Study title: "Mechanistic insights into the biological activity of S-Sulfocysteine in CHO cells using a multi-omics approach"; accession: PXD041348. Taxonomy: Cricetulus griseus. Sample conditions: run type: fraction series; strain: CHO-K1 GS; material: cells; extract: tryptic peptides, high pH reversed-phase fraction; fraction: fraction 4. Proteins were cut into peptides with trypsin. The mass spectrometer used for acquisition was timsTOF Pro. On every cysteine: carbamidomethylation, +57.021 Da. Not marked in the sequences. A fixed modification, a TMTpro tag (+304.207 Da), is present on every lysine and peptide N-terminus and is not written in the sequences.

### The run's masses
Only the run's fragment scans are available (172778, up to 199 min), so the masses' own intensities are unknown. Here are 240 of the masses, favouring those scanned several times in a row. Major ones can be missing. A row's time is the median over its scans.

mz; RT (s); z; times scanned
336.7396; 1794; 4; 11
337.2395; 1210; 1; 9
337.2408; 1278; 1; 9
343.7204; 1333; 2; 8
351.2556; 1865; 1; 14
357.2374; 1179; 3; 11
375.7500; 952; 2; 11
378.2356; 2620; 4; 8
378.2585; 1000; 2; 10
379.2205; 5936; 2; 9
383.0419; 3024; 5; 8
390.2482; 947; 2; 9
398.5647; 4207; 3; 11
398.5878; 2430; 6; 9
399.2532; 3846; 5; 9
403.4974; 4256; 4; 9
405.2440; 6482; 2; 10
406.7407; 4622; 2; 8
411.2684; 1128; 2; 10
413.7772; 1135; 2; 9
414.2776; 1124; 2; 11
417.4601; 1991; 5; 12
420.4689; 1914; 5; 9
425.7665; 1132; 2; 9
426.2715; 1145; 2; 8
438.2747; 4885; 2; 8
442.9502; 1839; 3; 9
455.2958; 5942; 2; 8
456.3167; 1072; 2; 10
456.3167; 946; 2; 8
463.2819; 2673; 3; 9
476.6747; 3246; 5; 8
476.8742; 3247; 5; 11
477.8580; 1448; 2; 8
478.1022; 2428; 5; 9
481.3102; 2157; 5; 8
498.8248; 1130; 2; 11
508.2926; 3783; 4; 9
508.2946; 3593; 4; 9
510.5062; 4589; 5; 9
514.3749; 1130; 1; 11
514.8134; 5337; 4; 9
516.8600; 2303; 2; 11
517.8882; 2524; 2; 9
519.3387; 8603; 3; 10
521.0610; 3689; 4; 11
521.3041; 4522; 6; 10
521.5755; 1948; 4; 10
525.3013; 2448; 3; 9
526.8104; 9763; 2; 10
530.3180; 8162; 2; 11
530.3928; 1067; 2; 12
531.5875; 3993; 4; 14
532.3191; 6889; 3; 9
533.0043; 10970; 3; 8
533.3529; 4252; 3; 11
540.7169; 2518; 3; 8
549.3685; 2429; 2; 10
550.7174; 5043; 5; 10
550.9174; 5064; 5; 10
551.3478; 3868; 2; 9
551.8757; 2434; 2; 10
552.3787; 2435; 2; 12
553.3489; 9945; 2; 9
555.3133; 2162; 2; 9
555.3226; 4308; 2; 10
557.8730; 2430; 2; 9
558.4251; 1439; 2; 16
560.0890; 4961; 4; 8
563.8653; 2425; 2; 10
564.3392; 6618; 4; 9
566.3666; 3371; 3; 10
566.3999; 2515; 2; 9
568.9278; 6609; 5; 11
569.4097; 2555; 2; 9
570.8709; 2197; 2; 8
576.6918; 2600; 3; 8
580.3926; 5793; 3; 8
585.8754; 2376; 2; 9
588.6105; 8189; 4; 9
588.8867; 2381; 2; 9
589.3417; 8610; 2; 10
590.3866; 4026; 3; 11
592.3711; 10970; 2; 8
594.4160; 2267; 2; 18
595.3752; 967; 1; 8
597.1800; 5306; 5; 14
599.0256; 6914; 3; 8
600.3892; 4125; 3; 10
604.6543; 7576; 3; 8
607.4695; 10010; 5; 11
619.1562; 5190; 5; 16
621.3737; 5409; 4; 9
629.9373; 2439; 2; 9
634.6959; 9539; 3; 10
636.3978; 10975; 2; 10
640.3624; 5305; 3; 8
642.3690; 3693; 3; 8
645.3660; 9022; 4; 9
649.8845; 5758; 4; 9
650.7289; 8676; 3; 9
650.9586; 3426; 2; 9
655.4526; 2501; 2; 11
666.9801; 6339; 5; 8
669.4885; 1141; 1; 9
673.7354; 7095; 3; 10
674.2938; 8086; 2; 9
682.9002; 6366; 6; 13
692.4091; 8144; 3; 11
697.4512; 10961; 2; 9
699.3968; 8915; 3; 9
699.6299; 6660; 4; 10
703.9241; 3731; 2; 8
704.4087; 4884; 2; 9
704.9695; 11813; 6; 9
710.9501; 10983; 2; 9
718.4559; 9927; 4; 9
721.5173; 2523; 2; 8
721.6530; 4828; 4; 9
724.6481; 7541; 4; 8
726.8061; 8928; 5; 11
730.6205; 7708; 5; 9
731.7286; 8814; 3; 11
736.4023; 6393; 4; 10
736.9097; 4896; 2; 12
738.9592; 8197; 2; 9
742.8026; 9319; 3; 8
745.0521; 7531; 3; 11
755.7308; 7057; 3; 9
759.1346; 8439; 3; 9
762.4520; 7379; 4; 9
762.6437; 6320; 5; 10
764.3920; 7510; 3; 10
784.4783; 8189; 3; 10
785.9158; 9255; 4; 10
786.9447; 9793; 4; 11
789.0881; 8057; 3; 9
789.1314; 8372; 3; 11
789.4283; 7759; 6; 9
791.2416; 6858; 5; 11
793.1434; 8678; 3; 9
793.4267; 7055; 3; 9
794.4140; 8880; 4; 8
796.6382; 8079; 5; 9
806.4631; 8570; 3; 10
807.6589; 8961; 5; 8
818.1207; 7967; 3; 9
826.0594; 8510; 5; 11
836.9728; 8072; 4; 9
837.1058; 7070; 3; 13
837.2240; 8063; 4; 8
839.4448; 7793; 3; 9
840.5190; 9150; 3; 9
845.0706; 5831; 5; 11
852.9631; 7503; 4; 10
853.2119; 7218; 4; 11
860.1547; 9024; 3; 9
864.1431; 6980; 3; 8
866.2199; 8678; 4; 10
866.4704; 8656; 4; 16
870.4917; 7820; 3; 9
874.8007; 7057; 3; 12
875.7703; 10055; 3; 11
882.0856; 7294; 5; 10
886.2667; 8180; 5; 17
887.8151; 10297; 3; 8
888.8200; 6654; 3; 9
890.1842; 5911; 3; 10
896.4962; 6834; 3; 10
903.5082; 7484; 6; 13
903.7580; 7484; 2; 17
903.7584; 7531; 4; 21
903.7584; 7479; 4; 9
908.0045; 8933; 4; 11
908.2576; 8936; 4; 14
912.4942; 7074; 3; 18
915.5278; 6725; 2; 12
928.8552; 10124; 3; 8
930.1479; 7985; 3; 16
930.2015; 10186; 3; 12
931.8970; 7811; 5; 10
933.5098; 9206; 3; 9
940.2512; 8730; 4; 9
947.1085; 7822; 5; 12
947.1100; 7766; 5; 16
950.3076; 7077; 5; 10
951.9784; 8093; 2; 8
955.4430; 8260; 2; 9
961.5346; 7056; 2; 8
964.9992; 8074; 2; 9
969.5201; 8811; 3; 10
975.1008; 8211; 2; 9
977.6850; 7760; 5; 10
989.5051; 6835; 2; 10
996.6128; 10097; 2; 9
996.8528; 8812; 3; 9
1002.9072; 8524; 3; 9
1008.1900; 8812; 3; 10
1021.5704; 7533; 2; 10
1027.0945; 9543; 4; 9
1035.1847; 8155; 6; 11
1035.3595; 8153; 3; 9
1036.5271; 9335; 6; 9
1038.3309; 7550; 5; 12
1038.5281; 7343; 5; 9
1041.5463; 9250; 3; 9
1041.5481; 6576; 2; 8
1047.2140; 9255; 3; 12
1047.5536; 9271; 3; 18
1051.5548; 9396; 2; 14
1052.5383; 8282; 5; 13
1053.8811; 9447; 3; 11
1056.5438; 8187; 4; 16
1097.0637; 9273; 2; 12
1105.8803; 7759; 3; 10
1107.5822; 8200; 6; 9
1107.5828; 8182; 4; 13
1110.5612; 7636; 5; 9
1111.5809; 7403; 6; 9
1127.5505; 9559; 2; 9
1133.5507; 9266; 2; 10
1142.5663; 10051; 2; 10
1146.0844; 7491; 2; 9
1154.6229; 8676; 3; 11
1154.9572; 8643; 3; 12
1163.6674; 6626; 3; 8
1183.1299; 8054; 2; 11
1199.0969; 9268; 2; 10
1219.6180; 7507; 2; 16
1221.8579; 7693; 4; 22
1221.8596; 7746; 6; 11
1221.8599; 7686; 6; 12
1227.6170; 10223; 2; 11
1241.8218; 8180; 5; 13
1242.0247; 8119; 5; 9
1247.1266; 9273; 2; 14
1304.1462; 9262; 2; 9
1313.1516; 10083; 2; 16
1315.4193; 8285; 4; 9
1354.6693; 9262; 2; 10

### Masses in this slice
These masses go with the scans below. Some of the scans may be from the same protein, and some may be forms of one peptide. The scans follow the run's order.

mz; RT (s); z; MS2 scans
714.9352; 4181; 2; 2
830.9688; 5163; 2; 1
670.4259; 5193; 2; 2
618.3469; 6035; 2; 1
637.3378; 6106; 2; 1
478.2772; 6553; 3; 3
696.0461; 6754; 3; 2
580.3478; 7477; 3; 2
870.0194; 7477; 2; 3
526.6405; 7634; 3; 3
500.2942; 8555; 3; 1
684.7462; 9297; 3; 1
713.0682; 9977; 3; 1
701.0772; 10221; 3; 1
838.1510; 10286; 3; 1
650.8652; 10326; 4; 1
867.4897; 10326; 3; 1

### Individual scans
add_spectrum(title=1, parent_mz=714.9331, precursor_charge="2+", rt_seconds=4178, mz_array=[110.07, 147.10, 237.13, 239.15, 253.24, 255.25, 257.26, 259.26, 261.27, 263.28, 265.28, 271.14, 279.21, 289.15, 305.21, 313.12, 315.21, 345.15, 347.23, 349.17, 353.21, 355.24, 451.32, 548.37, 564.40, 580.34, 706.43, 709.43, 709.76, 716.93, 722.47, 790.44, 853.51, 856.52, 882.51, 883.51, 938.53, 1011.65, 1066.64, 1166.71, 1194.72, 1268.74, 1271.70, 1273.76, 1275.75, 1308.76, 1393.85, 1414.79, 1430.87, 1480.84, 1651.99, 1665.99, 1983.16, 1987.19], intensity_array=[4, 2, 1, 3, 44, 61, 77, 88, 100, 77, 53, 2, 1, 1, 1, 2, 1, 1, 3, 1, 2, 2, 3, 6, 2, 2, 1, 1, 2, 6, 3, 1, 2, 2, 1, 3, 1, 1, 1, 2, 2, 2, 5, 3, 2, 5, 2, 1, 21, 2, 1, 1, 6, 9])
Best candidate: none found

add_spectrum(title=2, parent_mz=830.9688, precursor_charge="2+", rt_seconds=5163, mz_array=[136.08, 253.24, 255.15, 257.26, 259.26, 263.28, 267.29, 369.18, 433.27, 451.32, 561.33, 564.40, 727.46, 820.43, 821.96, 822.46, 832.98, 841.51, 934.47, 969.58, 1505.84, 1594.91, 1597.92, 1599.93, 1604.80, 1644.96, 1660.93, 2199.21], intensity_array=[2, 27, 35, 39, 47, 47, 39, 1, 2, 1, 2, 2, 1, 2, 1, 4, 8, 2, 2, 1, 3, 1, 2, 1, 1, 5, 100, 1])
Best candidate: QQMQNYLK - fairly confident, 90%
Annotation:
- 451.32: y1
- 564.40: y2
- 727.46: y3
- 841.51: y4
- 969.58: y5
- 433.27: b1
- 561.33: b2
- 820.43: b4
- 934.47: b5
- 821.96: precursor-H2O++
- 822.46: precursor-NH3++
- 1660.93: precursor
- 136.08: imm(Y)

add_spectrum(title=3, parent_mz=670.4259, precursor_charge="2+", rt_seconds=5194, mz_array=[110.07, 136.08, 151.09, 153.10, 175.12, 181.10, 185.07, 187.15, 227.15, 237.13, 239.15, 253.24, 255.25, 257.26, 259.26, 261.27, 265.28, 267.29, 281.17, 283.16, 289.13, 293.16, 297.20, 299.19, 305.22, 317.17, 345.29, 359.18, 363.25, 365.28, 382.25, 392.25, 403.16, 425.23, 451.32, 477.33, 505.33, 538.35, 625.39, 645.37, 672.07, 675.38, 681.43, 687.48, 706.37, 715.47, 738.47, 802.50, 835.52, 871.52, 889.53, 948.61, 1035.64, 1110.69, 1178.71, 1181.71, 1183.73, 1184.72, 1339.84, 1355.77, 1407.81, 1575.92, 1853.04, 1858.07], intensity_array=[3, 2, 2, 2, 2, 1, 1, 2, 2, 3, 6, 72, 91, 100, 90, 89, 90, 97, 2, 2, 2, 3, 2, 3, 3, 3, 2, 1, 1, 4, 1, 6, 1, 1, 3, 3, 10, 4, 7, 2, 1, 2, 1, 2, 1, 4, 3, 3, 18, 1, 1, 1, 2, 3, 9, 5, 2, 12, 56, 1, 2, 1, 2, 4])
Best candidate: SLPLSSK - fairly confident, 90%
Annotation:
- 451.32: y1
- 538.35: y2
- 625.39: y3
- 738.47: y4
- 835.52: y5
- 948.61: y6
- 392.25: b1
- 505.33: b2
- 715.47: b4
- 802.50: b5
- 889.53: b6
- 871.52: b6-H2O
- 477.33: a2
- 1339.84: precursor

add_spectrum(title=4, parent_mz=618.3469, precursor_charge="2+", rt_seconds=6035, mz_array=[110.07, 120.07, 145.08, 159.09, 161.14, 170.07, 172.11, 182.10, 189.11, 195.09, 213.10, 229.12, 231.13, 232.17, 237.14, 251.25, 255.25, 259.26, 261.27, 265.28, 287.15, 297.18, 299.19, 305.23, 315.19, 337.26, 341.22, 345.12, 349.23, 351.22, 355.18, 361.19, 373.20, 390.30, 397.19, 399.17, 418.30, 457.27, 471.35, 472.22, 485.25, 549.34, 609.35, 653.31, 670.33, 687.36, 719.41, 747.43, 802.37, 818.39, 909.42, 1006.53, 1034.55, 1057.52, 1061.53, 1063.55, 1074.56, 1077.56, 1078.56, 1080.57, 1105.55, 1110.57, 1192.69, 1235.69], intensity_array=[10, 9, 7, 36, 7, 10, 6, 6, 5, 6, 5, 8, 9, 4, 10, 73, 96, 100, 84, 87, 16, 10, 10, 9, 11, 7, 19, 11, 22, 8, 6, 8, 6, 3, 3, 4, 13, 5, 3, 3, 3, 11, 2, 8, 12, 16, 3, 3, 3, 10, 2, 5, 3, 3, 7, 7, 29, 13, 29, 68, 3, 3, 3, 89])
Best candidate: LMPTQWR - doubtful, 25%
Annotation:
- 687.36: y5
- 818.39: y6
- 418.30: b1
- 549.34: b2
- 747.43: b4
- 670.33: y5-NH3
- 390.30: a1
- 1235.69: precursor
- 159.09: imm(W)

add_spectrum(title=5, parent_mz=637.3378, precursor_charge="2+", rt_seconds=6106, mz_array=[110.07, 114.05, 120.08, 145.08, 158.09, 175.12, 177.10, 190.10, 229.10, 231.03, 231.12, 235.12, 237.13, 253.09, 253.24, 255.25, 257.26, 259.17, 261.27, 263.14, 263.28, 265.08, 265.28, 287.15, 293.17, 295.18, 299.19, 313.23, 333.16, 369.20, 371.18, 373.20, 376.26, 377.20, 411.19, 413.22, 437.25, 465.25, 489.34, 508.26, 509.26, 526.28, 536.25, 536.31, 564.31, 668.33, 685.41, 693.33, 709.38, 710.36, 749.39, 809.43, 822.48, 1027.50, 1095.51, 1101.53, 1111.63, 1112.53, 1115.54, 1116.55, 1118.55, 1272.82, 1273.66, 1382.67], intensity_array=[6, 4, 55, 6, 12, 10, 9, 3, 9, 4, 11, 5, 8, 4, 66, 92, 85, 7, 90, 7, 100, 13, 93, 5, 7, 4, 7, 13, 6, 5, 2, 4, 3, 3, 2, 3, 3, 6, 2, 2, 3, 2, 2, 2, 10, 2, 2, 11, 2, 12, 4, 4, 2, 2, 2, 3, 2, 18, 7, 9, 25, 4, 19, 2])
Best candidate: CVPSFGFR - tentative, 50%
Annotation:
- 175.12: y1
- 526.28: y4
- 710.36: y6
- 809.43: y7
- 465.25: b1
- 564.31: b2
- 158.09: y1-NH3
- 509.26: y4-NH3
- 693.33: y6-NH3
- 437.25: a1
- 536.31: a2
- 1273.66: precursor
- 120.08: imm(F)

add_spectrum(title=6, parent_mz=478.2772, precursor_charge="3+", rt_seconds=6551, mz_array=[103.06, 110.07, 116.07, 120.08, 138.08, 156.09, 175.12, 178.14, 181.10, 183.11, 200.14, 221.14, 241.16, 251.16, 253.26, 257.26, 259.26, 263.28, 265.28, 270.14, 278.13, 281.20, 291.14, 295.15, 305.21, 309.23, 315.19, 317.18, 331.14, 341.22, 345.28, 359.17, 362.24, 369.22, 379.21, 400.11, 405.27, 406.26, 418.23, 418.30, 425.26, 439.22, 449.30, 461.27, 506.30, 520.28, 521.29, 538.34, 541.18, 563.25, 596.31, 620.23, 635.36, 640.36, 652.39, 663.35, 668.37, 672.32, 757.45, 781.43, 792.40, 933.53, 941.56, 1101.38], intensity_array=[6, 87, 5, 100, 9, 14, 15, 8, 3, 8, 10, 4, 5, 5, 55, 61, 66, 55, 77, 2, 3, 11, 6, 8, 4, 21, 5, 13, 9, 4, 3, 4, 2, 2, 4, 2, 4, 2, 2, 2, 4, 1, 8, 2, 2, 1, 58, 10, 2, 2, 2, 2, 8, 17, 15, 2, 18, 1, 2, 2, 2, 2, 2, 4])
Best candidate: TDFINILHR - confident, 99%
Annotation:
- 175.12: y1
- 425.26: y3
- 538.34: y4
- 652.39: y5
- 406.26: b1
- 521.29: b2
- 668.37: b3
- 781.43: b4
- 295.15: y2-NH3
- 635.36: y5-NH3
- 640.36: a3
- 341.22: int. INI
- 110.07: imm(H)
- 120.08: imm(F)

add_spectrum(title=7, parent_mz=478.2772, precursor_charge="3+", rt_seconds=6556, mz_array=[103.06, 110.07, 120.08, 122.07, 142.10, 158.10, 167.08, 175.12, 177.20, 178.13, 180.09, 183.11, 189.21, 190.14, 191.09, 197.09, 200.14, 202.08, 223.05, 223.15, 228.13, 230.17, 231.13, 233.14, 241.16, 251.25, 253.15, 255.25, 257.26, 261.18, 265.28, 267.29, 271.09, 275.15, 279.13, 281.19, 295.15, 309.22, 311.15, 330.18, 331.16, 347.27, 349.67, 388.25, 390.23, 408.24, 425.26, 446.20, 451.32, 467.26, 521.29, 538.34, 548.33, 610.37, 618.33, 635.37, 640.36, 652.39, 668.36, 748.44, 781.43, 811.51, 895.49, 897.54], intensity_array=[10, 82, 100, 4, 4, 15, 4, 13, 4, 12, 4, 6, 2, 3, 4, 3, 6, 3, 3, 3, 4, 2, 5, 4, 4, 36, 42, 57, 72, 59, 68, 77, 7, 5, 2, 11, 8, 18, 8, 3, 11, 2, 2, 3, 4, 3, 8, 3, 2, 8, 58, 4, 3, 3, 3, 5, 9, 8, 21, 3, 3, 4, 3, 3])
Same precursor as scan 6 and at about the same time. The peaks in common include scan 6's b2, b3, b4, y1, y3, y4 and y5.
Best candidate: TDFINILHR - confident, 99%
Annotation:
- 175.12: y1
- 425.26: y3
- 538.34: y4
- 652.39: y5
- 521.29: b2
- 668.36: b3
- 781.43: b4
- 895.49: b5
- 158.10: y1-NH3
- 295.15: y2-NH3
- 408.24: y3-NH3
- 635.37: y5-NH3
- 748.44: y6-NH3
- 640.36: a3
- 110.07: imm(H)
- 120.08: imm(F)

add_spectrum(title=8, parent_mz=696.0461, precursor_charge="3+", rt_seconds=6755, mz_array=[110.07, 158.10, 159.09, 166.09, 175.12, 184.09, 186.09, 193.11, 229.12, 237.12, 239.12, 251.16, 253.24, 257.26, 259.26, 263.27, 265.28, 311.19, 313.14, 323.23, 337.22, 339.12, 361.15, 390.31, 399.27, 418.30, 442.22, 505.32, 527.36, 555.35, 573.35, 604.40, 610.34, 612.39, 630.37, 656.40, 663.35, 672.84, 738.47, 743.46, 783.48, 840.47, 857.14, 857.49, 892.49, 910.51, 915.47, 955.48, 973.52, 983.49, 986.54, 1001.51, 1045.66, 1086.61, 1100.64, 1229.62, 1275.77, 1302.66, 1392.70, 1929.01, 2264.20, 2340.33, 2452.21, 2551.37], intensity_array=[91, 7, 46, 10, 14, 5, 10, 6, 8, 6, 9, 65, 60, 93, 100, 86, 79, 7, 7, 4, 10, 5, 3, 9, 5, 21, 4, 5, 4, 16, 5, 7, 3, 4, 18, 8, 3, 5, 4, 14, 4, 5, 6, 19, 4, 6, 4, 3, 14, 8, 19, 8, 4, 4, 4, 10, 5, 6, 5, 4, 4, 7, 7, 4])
Best candidate: IHTQGCVENIGVWLR - confident, 99%
Annotation:
- 175.12: y1
- 573.35: y4
- 630.37: y5
- 743.46: y6
- 857.49: y7
- 986.54: y8
- 1302.66: y11
- 418.30: b1
- 555.35: b2
- 656.40: b3
- 1001.51: b6
- 1229.62: b8
- 840.47: y7-NH3
- 983.49: b6-H2O
- 390.31: a1
- 527.36: a2
- 973.52: a6
- 110.07: imm(H)
- 159.09: imm(W)

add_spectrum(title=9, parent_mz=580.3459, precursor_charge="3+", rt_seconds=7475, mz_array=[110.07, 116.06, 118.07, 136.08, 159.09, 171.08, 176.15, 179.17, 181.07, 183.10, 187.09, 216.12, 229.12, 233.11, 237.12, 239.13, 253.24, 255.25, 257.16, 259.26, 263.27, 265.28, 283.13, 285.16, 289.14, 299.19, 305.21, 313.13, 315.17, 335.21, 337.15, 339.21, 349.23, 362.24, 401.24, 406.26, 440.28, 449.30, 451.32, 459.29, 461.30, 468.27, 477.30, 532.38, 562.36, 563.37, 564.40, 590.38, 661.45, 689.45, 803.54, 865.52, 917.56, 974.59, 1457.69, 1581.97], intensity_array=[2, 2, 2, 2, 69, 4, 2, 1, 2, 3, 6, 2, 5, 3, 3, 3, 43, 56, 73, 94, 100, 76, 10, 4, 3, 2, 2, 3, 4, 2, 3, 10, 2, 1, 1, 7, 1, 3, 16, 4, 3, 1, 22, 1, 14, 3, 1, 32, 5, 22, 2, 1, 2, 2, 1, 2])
Best candidate: TALVLDGWQK - fairly confident, 95%
Annotation:
- 451.32: y1
- 406.26: b1
- 477.30: b2
- 590.38: b3
- 689.45: b4
- 917.56: b6
- 974.59: b7
- 459.29: b2-H2O
- 449.30: a2
- 661.45: a4
- 159.09: imm(W)
- 305.21: intact tag

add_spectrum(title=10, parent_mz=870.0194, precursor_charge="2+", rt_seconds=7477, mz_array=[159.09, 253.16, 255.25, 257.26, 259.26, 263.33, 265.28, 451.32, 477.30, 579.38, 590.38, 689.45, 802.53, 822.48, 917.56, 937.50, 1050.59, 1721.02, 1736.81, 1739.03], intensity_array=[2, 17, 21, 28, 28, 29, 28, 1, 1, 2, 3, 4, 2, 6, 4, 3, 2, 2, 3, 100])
The same neutral mass as scan 9, in a different charge state and at about the same time. The peaks in common include scan 9's b2, b3, b4, b6 and y1.
Best candidate: TALVLDGWQK - fairly confident, 90%
Annotation:
- 451.32: y1
- 579.38: y2
- 822.48: y4
- 937.50: y5
- 1050.59: y6
- 477.30: b2
- 590.38: b3
- 689.45: b4
- 802.53: b5
- 917.56: b6
- 1739.03: precursor
- 159.09: imm(W)

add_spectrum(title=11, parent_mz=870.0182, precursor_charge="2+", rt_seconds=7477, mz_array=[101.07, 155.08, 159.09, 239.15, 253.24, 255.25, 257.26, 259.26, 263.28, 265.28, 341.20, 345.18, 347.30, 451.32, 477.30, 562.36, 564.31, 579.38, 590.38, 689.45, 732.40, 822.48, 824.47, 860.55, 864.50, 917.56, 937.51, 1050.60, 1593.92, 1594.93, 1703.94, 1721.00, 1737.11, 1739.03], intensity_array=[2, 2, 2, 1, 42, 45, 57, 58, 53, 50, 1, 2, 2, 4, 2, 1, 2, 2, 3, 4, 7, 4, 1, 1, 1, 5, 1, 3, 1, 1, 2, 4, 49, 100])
The same precursor as scan 10 and at about the same time. The peaks in common include that scan's b3, b4, b6, y1, y2, y4, y5 and y6.
Best candidate: TALVLDGWQK - fairly confident, 90%
Annotation:
- 451.32: y1
- 579.38: y2
- 822.48: y4
- 937.51: y5
- 1050.60: y6
- 477.30: b2
- 590.38: b3
- 689.45: b4
- 917.56: b6
- 1739.03: precursor
- 159.09: imm(W)

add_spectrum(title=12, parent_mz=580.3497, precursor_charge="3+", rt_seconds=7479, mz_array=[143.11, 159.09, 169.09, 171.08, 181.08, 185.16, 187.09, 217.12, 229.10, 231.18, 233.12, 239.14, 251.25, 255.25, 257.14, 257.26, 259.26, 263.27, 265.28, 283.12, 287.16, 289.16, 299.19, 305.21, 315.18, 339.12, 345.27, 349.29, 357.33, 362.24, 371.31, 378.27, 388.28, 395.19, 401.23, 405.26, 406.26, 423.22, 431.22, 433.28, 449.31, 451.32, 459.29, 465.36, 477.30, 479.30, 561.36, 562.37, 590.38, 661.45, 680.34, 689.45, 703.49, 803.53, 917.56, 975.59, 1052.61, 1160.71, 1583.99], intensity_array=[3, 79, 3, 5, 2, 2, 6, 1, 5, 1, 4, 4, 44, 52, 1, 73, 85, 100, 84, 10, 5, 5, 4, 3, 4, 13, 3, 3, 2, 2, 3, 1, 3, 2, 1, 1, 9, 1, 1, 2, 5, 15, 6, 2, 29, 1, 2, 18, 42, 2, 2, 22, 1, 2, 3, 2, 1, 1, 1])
Same neutral mass as scan 10, at another charge and at about the same time. Recurring here: scan 10's b2, b3, b4, b6 and y1.
Best candidate: TALVLDGWQK - confident, 98%
Annotation:
- 451.32: y1
- 406.26: b1
- 477.30: b2
- 590.38: b3
- 689.45: b4
- 917.56: b6
- 561.36: y2-H2O
- 459.29: b2-H2O
- 378.27: a1
- 449.31: a2
- 661.45: a4
- 159.09: imm(W)
- 305.21: intact tag

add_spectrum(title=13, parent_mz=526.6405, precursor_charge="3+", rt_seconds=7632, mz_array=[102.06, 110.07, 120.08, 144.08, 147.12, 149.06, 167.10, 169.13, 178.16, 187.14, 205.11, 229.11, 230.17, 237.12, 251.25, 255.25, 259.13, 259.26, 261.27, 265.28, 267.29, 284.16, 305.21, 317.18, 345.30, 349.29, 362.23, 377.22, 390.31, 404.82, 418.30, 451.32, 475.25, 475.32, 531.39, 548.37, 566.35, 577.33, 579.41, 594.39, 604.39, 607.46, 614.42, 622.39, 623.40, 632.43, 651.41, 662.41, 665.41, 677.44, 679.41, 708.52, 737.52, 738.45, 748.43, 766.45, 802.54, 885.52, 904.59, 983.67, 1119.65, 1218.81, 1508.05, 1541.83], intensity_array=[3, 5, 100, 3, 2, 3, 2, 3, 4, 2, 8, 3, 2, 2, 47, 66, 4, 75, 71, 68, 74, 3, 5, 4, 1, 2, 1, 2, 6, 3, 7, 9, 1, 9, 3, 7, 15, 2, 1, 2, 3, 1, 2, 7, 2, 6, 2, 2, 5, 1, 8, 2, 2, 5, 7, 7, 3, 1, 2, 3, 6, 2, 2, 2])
Best candidate: LGFGSFVDK - fairly confident, 95%
Annotation:
- 451.32: y1
- 566.35: y2
- 665.41: y3
- 418.30: b1
- 475.32: b2
- 622.39: b3
- 679.41: b4
- 766.45: b5
- 748.43: b5-H2O
- 390.31: a1
- 594.39: a3
- 738.45: a5
- 120.08: imm(F)
- 305.21: intact tag

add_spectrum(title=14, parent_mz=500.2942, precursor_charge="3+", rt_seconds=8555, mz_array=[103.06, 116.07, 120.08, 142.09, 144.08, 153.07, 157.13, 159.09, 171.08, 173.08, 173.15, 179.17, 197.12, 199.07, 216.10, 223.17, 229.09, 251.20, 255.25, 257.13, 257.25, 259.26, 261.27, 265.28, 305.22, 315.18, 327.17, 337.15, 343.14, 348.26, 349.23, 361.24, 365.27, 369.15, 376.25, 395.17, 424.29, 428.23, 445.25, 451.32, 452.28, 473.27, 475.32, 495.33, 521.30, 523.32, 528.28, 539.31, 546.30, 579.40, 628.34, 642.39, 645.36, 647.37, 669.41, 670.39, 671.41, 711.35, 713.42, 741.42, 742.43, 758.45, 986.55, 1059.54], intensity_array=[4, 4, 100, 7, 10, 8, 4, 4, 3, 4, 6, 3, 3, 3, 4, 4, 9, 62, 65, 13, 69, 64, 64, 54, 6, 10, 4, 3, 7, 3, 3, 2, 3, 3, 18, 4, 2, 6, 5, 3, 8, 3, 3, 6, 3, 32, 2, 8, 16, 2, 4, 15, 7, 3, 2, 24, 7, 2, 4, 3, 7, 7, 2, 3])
Best candidate: AFFALVTNGVR - confident, 99%
Annotation:
- 445.25: y4
- 546.30: y5
- 645.36: y6
- 758.45: y7
- 376.25: b1
- 523.32: b2
- 670.39: b3
- 741.42: b4
- 428.23: y4-NH3
- 528.28: y5-H2O
- 628.34: y6-NH3
- 348.26: a1
- 495.33: a2
- 642.39: a3
- 713.42: a4
- 120.08: imm(F)

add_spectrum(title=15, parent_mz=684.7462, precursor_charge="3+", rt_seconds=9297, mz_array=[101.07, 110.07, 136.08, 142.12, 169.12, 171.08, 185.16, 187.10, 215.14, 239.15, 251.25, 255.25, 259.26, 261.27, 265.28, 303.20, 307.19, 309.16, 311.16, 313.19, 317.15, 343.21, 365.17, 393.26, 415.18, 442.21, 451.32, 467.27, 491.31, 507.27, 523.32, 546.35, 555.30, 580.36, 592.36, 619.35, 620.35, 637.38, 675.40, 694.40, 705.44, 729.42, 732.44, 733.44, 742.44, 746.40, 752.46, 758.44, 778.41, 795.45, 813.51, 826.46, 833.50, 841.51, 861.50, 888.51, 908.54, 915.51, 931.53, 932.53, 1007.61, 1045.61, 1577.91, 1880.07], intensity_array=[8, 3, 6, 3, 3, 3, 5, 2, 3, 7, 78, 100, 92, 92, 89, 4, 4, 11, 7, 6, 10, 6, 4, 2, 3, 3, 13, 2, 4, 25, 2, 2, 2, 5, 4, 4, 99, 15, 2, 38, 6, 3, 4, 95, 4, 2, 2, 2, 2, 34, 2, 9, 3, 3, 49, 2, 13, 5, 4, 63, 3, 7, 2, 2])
Best candidate: SDILQALVLTGGEK - confident, 99%
Annotation:
- 451.32: y1
- 580.36: y2
- 637.38: y3
- 694.40: y4
- 795.45: y5
- 908.54: y6
- 1007.61: y7
- 507.27: b2
- 620.35: b3
- 733.44: b4
- 861.50: b5
- 932.53: b6
- 1045.61: b7
- 915.51: b6-NH3
- 592.36: a3
- 705.44: a4
- 833.50: a5
- 101.07: imm(Q)

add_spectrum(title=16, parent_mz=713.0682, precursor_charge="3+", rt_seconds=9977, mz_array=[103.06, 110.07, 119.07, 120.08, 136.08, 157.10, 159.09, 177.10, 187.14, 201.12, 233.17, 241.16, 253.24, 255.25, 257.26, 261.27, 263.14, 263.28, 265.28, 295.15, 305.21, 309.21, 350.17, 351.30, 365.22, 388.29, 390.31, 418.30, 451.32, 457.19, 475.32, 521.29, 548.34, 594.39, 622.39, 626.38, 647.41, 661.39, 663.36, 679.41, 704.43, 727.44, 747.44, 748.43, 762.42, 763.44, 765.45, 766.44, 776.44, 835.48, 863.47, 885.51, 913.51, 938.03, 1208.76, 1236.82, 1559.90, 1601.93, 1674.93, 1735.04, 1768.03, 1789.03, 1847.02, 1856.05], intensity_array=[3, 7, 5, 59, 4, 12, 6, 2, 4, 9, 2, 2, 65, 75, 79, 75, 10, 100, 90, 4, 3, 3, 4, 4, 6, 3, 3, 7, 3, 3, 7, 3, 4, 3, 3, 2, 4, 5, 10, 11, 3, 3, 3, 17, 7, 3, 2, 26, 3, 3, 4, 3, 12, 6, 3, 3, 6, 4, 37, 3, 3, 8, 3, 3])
Relative to scan 13, this peptide measures about 559.28 Da heavier. The peaks in common include that scan's b1, b2, b3, b4 and b5.
Best candidate: LGFGSFVDKDISPF - confident, 99%
Annotation:
- 263.14: y2
- 350.17: y3
- 418.30: b1
- 475.32: b2
- 622.39: b3
- 679.41: b4
- 766.44: b5
- 913.51: b6
- 1559.90: b9
- 1674.93: b10
- 938.03: b12++
- 748.43: b5-H2O
- 885.51: b11-H2O++
- 390.31: a1
- 594.39: a3
- 647.41: int. VDK
- 663.36: int. DKD
- 776.44: int. DKDI
- 120.08: imm(F)
- 305.21: intact tag

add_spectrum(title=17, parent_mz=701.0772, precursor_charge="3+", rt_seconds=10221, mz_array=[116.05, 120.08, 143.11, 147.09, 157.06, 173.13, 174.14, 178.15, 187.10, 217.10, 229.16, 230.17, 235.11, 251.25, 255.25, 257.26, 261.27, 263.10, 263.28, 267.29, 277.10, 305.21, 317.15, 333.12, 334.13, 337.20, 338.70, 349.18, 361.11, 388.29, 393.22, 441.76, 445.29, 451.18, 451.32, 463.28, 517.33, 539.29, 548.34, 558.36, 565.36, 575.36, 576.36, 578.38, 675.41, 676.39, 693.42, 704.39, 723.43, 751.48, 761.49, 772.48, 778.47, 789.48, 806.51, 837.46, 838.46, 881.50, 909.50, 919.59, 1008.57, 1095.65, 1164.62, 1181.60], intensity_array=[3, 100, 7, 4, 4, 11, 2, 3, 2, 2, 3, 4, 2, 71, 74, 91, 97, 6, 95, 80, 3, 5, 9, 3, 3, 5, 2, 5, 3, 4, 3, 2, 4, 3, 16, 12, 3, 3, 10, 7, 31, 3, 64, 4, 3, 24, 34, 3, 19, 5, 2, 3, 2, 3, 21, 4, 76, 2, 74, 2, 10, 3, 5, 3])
Best candidate: ASLFDAVSSLIQNK - confident, 99%
Annotation:
- 451.32: y1
- 565.36: y2
- 693.42: y3
- 806.51: y4
- 919.59: y5
- 463.28: b2
- 576.36: b3
- 723.43: b4
- 838.46: b5
- 909.50: b6
- 1008.57: b7
- 675.41: y3-H2O
- 676.39: y3-NH3
- 338.70: y3-NH3++
- 789.48: y4-NH3
- 558.36: b3-H2O
- 1164.62: b9-H2O
- 235.11: int. FD-CO
- 263.10: int. FD
- 120.08: imm(F)
- 305.21: intact tag

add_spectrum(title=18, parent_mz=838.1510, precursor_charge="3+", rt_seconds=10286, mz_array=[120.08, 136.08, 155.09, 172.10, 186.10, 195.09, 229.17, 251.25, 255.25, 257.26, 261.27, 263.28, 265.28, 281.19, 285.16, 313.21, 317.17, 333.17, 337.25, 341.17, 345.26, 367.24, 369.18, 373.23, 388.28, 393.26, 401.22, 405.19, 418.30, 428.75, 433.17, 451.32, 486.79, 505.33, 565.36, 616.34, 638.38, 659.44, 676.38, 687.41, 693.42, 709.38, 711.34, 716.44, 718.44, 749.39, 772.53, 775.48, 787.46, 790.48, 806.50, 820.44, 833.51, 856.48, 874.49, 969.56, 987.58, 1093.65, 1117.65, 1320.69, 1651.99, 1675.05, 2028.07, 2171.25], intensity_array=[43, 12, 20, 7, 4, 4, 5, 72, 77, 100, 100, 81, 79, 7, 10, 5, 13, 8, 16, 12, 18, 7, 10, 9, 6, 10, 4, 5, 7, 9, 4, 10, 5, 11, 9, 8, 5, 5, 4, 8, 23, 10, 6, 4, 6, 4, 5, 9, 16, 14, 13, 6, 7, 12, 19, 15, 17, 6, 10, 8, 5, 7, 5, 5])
Relative to scan 17, this peptide measures about 411.22 Da heavier. Shared peaks include scan 17's y1, y2, y3 and y4. Moved by the same mass: scan 17's b2 to 874.49 (b6 here), b3 to 987.58 (b7 here), b6 to 1320.69 (b10 here).
Best candidate: ISPNASLFDAVSSLIQNK - confident, 99%
Annotation:
- 451.32: y1
- 565.36: y2
- 693.42: y3
- 806.50: y4
- 1093.65: y7
- 418.30: b1
- 505.33: b2
- 787.46: b5
- 874.49: b6
- 987.58: b7
- 1320.69: b10
- 856.48: b6-H2O
- 969.56: b7-H2O
- 120.08: imm(F)

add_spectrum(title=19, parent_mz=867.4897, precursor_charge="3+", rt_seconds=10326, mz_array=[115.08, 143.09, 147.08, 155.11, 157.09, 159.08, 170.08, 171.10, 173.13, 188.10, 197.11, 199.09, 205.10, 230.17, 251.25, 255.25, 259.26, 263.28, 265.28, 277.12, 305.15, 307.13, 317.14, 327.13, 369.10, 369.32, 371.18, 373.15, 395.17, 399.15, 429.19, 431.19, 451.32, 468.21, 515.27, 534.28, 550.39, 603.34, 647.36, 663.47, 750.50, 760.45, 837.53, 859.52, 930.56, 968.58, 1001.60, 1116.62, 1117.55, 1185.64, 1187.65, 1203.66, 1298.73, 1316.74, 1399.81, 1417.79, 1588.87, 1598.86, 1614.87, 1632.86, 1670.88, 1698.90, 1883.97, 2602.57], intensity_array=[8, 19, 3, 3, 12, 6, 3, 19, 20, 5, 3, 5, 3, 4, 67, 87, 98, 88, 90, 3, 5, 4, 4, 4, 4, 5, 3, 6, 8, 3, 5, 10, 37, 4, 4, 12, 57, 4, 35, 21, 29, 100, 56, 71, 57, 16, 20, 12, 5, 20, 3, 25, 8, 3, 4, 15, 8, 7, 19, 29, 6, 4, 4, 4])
Best candidate: NDLLVAADSITNTMSSLVK - confident, 99%
Annotation:
- 451.32: y1
- 550.39: y2
- 663.47: y3
- 750.50: y4
- 837.53: y5
- 968.58: y6
- 1670.88: y13
- 534.28: b2
- 647.36: b3
- 760.45: b4
- 859.52: b5
- 930.56: b6
- 1001.60: b7
- 1116.62: b8
- 1203.66: b9
- 1316.74: b10
- 1417.79: b11
- 1632.86: b13
- 1185.64: b9-H2O
- 1298.73: b10-H2O
- 1614.87: b13-H2O
- 317.14: int. TNT

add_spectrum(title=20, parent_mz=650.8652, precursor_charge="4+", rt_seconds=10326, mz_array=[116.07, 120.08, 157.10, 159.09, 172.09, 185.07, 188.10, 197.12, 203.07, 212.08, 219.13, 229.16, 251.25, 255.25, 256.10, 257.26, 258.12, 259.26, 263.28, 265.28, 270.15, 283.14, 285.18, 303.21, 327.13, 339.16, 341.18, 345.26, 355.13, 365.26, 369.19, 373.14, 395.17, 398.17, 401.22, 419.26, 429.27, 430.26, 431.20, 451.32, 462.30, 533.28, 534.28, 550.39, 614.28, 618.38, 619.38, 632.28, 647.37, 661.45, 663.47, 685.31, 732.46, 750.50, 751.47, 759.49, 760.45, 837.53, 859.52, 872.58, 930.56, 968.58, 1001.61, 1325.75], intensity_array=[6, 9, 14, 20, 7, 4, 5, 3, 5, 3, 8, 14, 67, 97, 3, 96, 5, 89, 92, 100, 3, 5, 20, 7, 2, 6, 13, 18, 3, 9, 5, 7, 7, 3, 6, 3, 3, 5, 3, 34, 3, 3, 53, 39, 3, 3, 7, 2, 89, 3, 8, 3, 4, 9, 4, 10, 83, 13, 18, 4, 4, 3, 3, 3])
The same neutral mass as scan 19, at another charge and at about the same time. Recurring here: scan 19's b5, b6, y1, y2, y3, y4, y5 and y6.
Best candidate: NDLLVAADSITNTMSSLVK - confident, 99%
Annotation:
- 451.32: y1
- 550.39: y2
- 663.47: y3
- 750.50: y4
- 837.53: y5
- 968.58: y6
- 419.26: b1
- 534.28: b2
- 647.37: b3
- 760.45: b4
- 859.52: b5
- 930.56: b6
- 619.38: a3

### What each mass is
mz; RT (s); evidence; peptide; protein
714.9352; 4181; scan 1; unlabelled; -
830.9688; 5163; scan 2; QQMQNYLK; Cd63
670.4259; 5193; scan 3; SLPLSSK; Itgb5
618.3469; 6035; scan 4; LMPTQWR (only a guess); Cdc5l, if the peptide is right
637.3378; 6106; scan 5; CVPSFGFR (uncertain); Itgb5, if the peptide is right
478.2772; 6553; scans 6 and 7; TDFINILHR; Prkag1
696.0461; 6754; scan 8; IHTQGCVENIGVWLR; Cd63
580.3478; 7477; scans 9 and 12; TALVLDGWQK; Cd63
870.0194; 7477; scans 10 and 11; TALVLDGWQK; Cd63
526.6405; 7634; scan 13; LGFGSFVDK; Itgb5
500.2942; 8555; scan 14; AFFALVTNGVR; Prkag1
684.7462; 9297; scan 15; SDILQALVLTGGEK; Prkag1
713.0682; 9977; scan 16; LGFGSFVDKDISPF; Itgb5
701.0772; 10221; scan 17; ASLFDAVSSLIQNK; Prkag1
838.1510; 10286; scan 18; ISPNASLFDAVSSLIQNK; Prkag1
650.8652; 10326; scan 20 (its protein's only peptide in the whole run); NDLLVAADSITNTMSSLVK; Dystrobrevin alpha (G3H9M8) (rests on one peptide)
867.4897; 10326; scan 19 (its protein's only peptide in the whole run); NDLLVAADSITNTMSSLVK; Dystrobrevin alpha (G3H9M8) (rests on one peptide)

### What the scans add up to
- Scans 2, 8, 9, 10, 11 and 12: 3 peptides of Tetraspanin (Cd63, A0A3L7IIT8). These scans cover residues 121-128, 132-141 and 186-200 of its 238 residues.
- Scans 3, 13 and 16: 3 peptides of Integrin beta (Itgb5, A0A9J7FVW3). These scans cover residues 114-120 and 200-213 of its 827 residues. Scan 5 may belong here too.
- Scans 6, 7, 14, 15, 17 and 18: 5 peptides of 5'-AMP-activated protein kinase subunit gamma-1 (Prkag1, G3I6J0). These scans cover residues 59-69, 88-96, 131-148 and 315-328 of its 330 residues.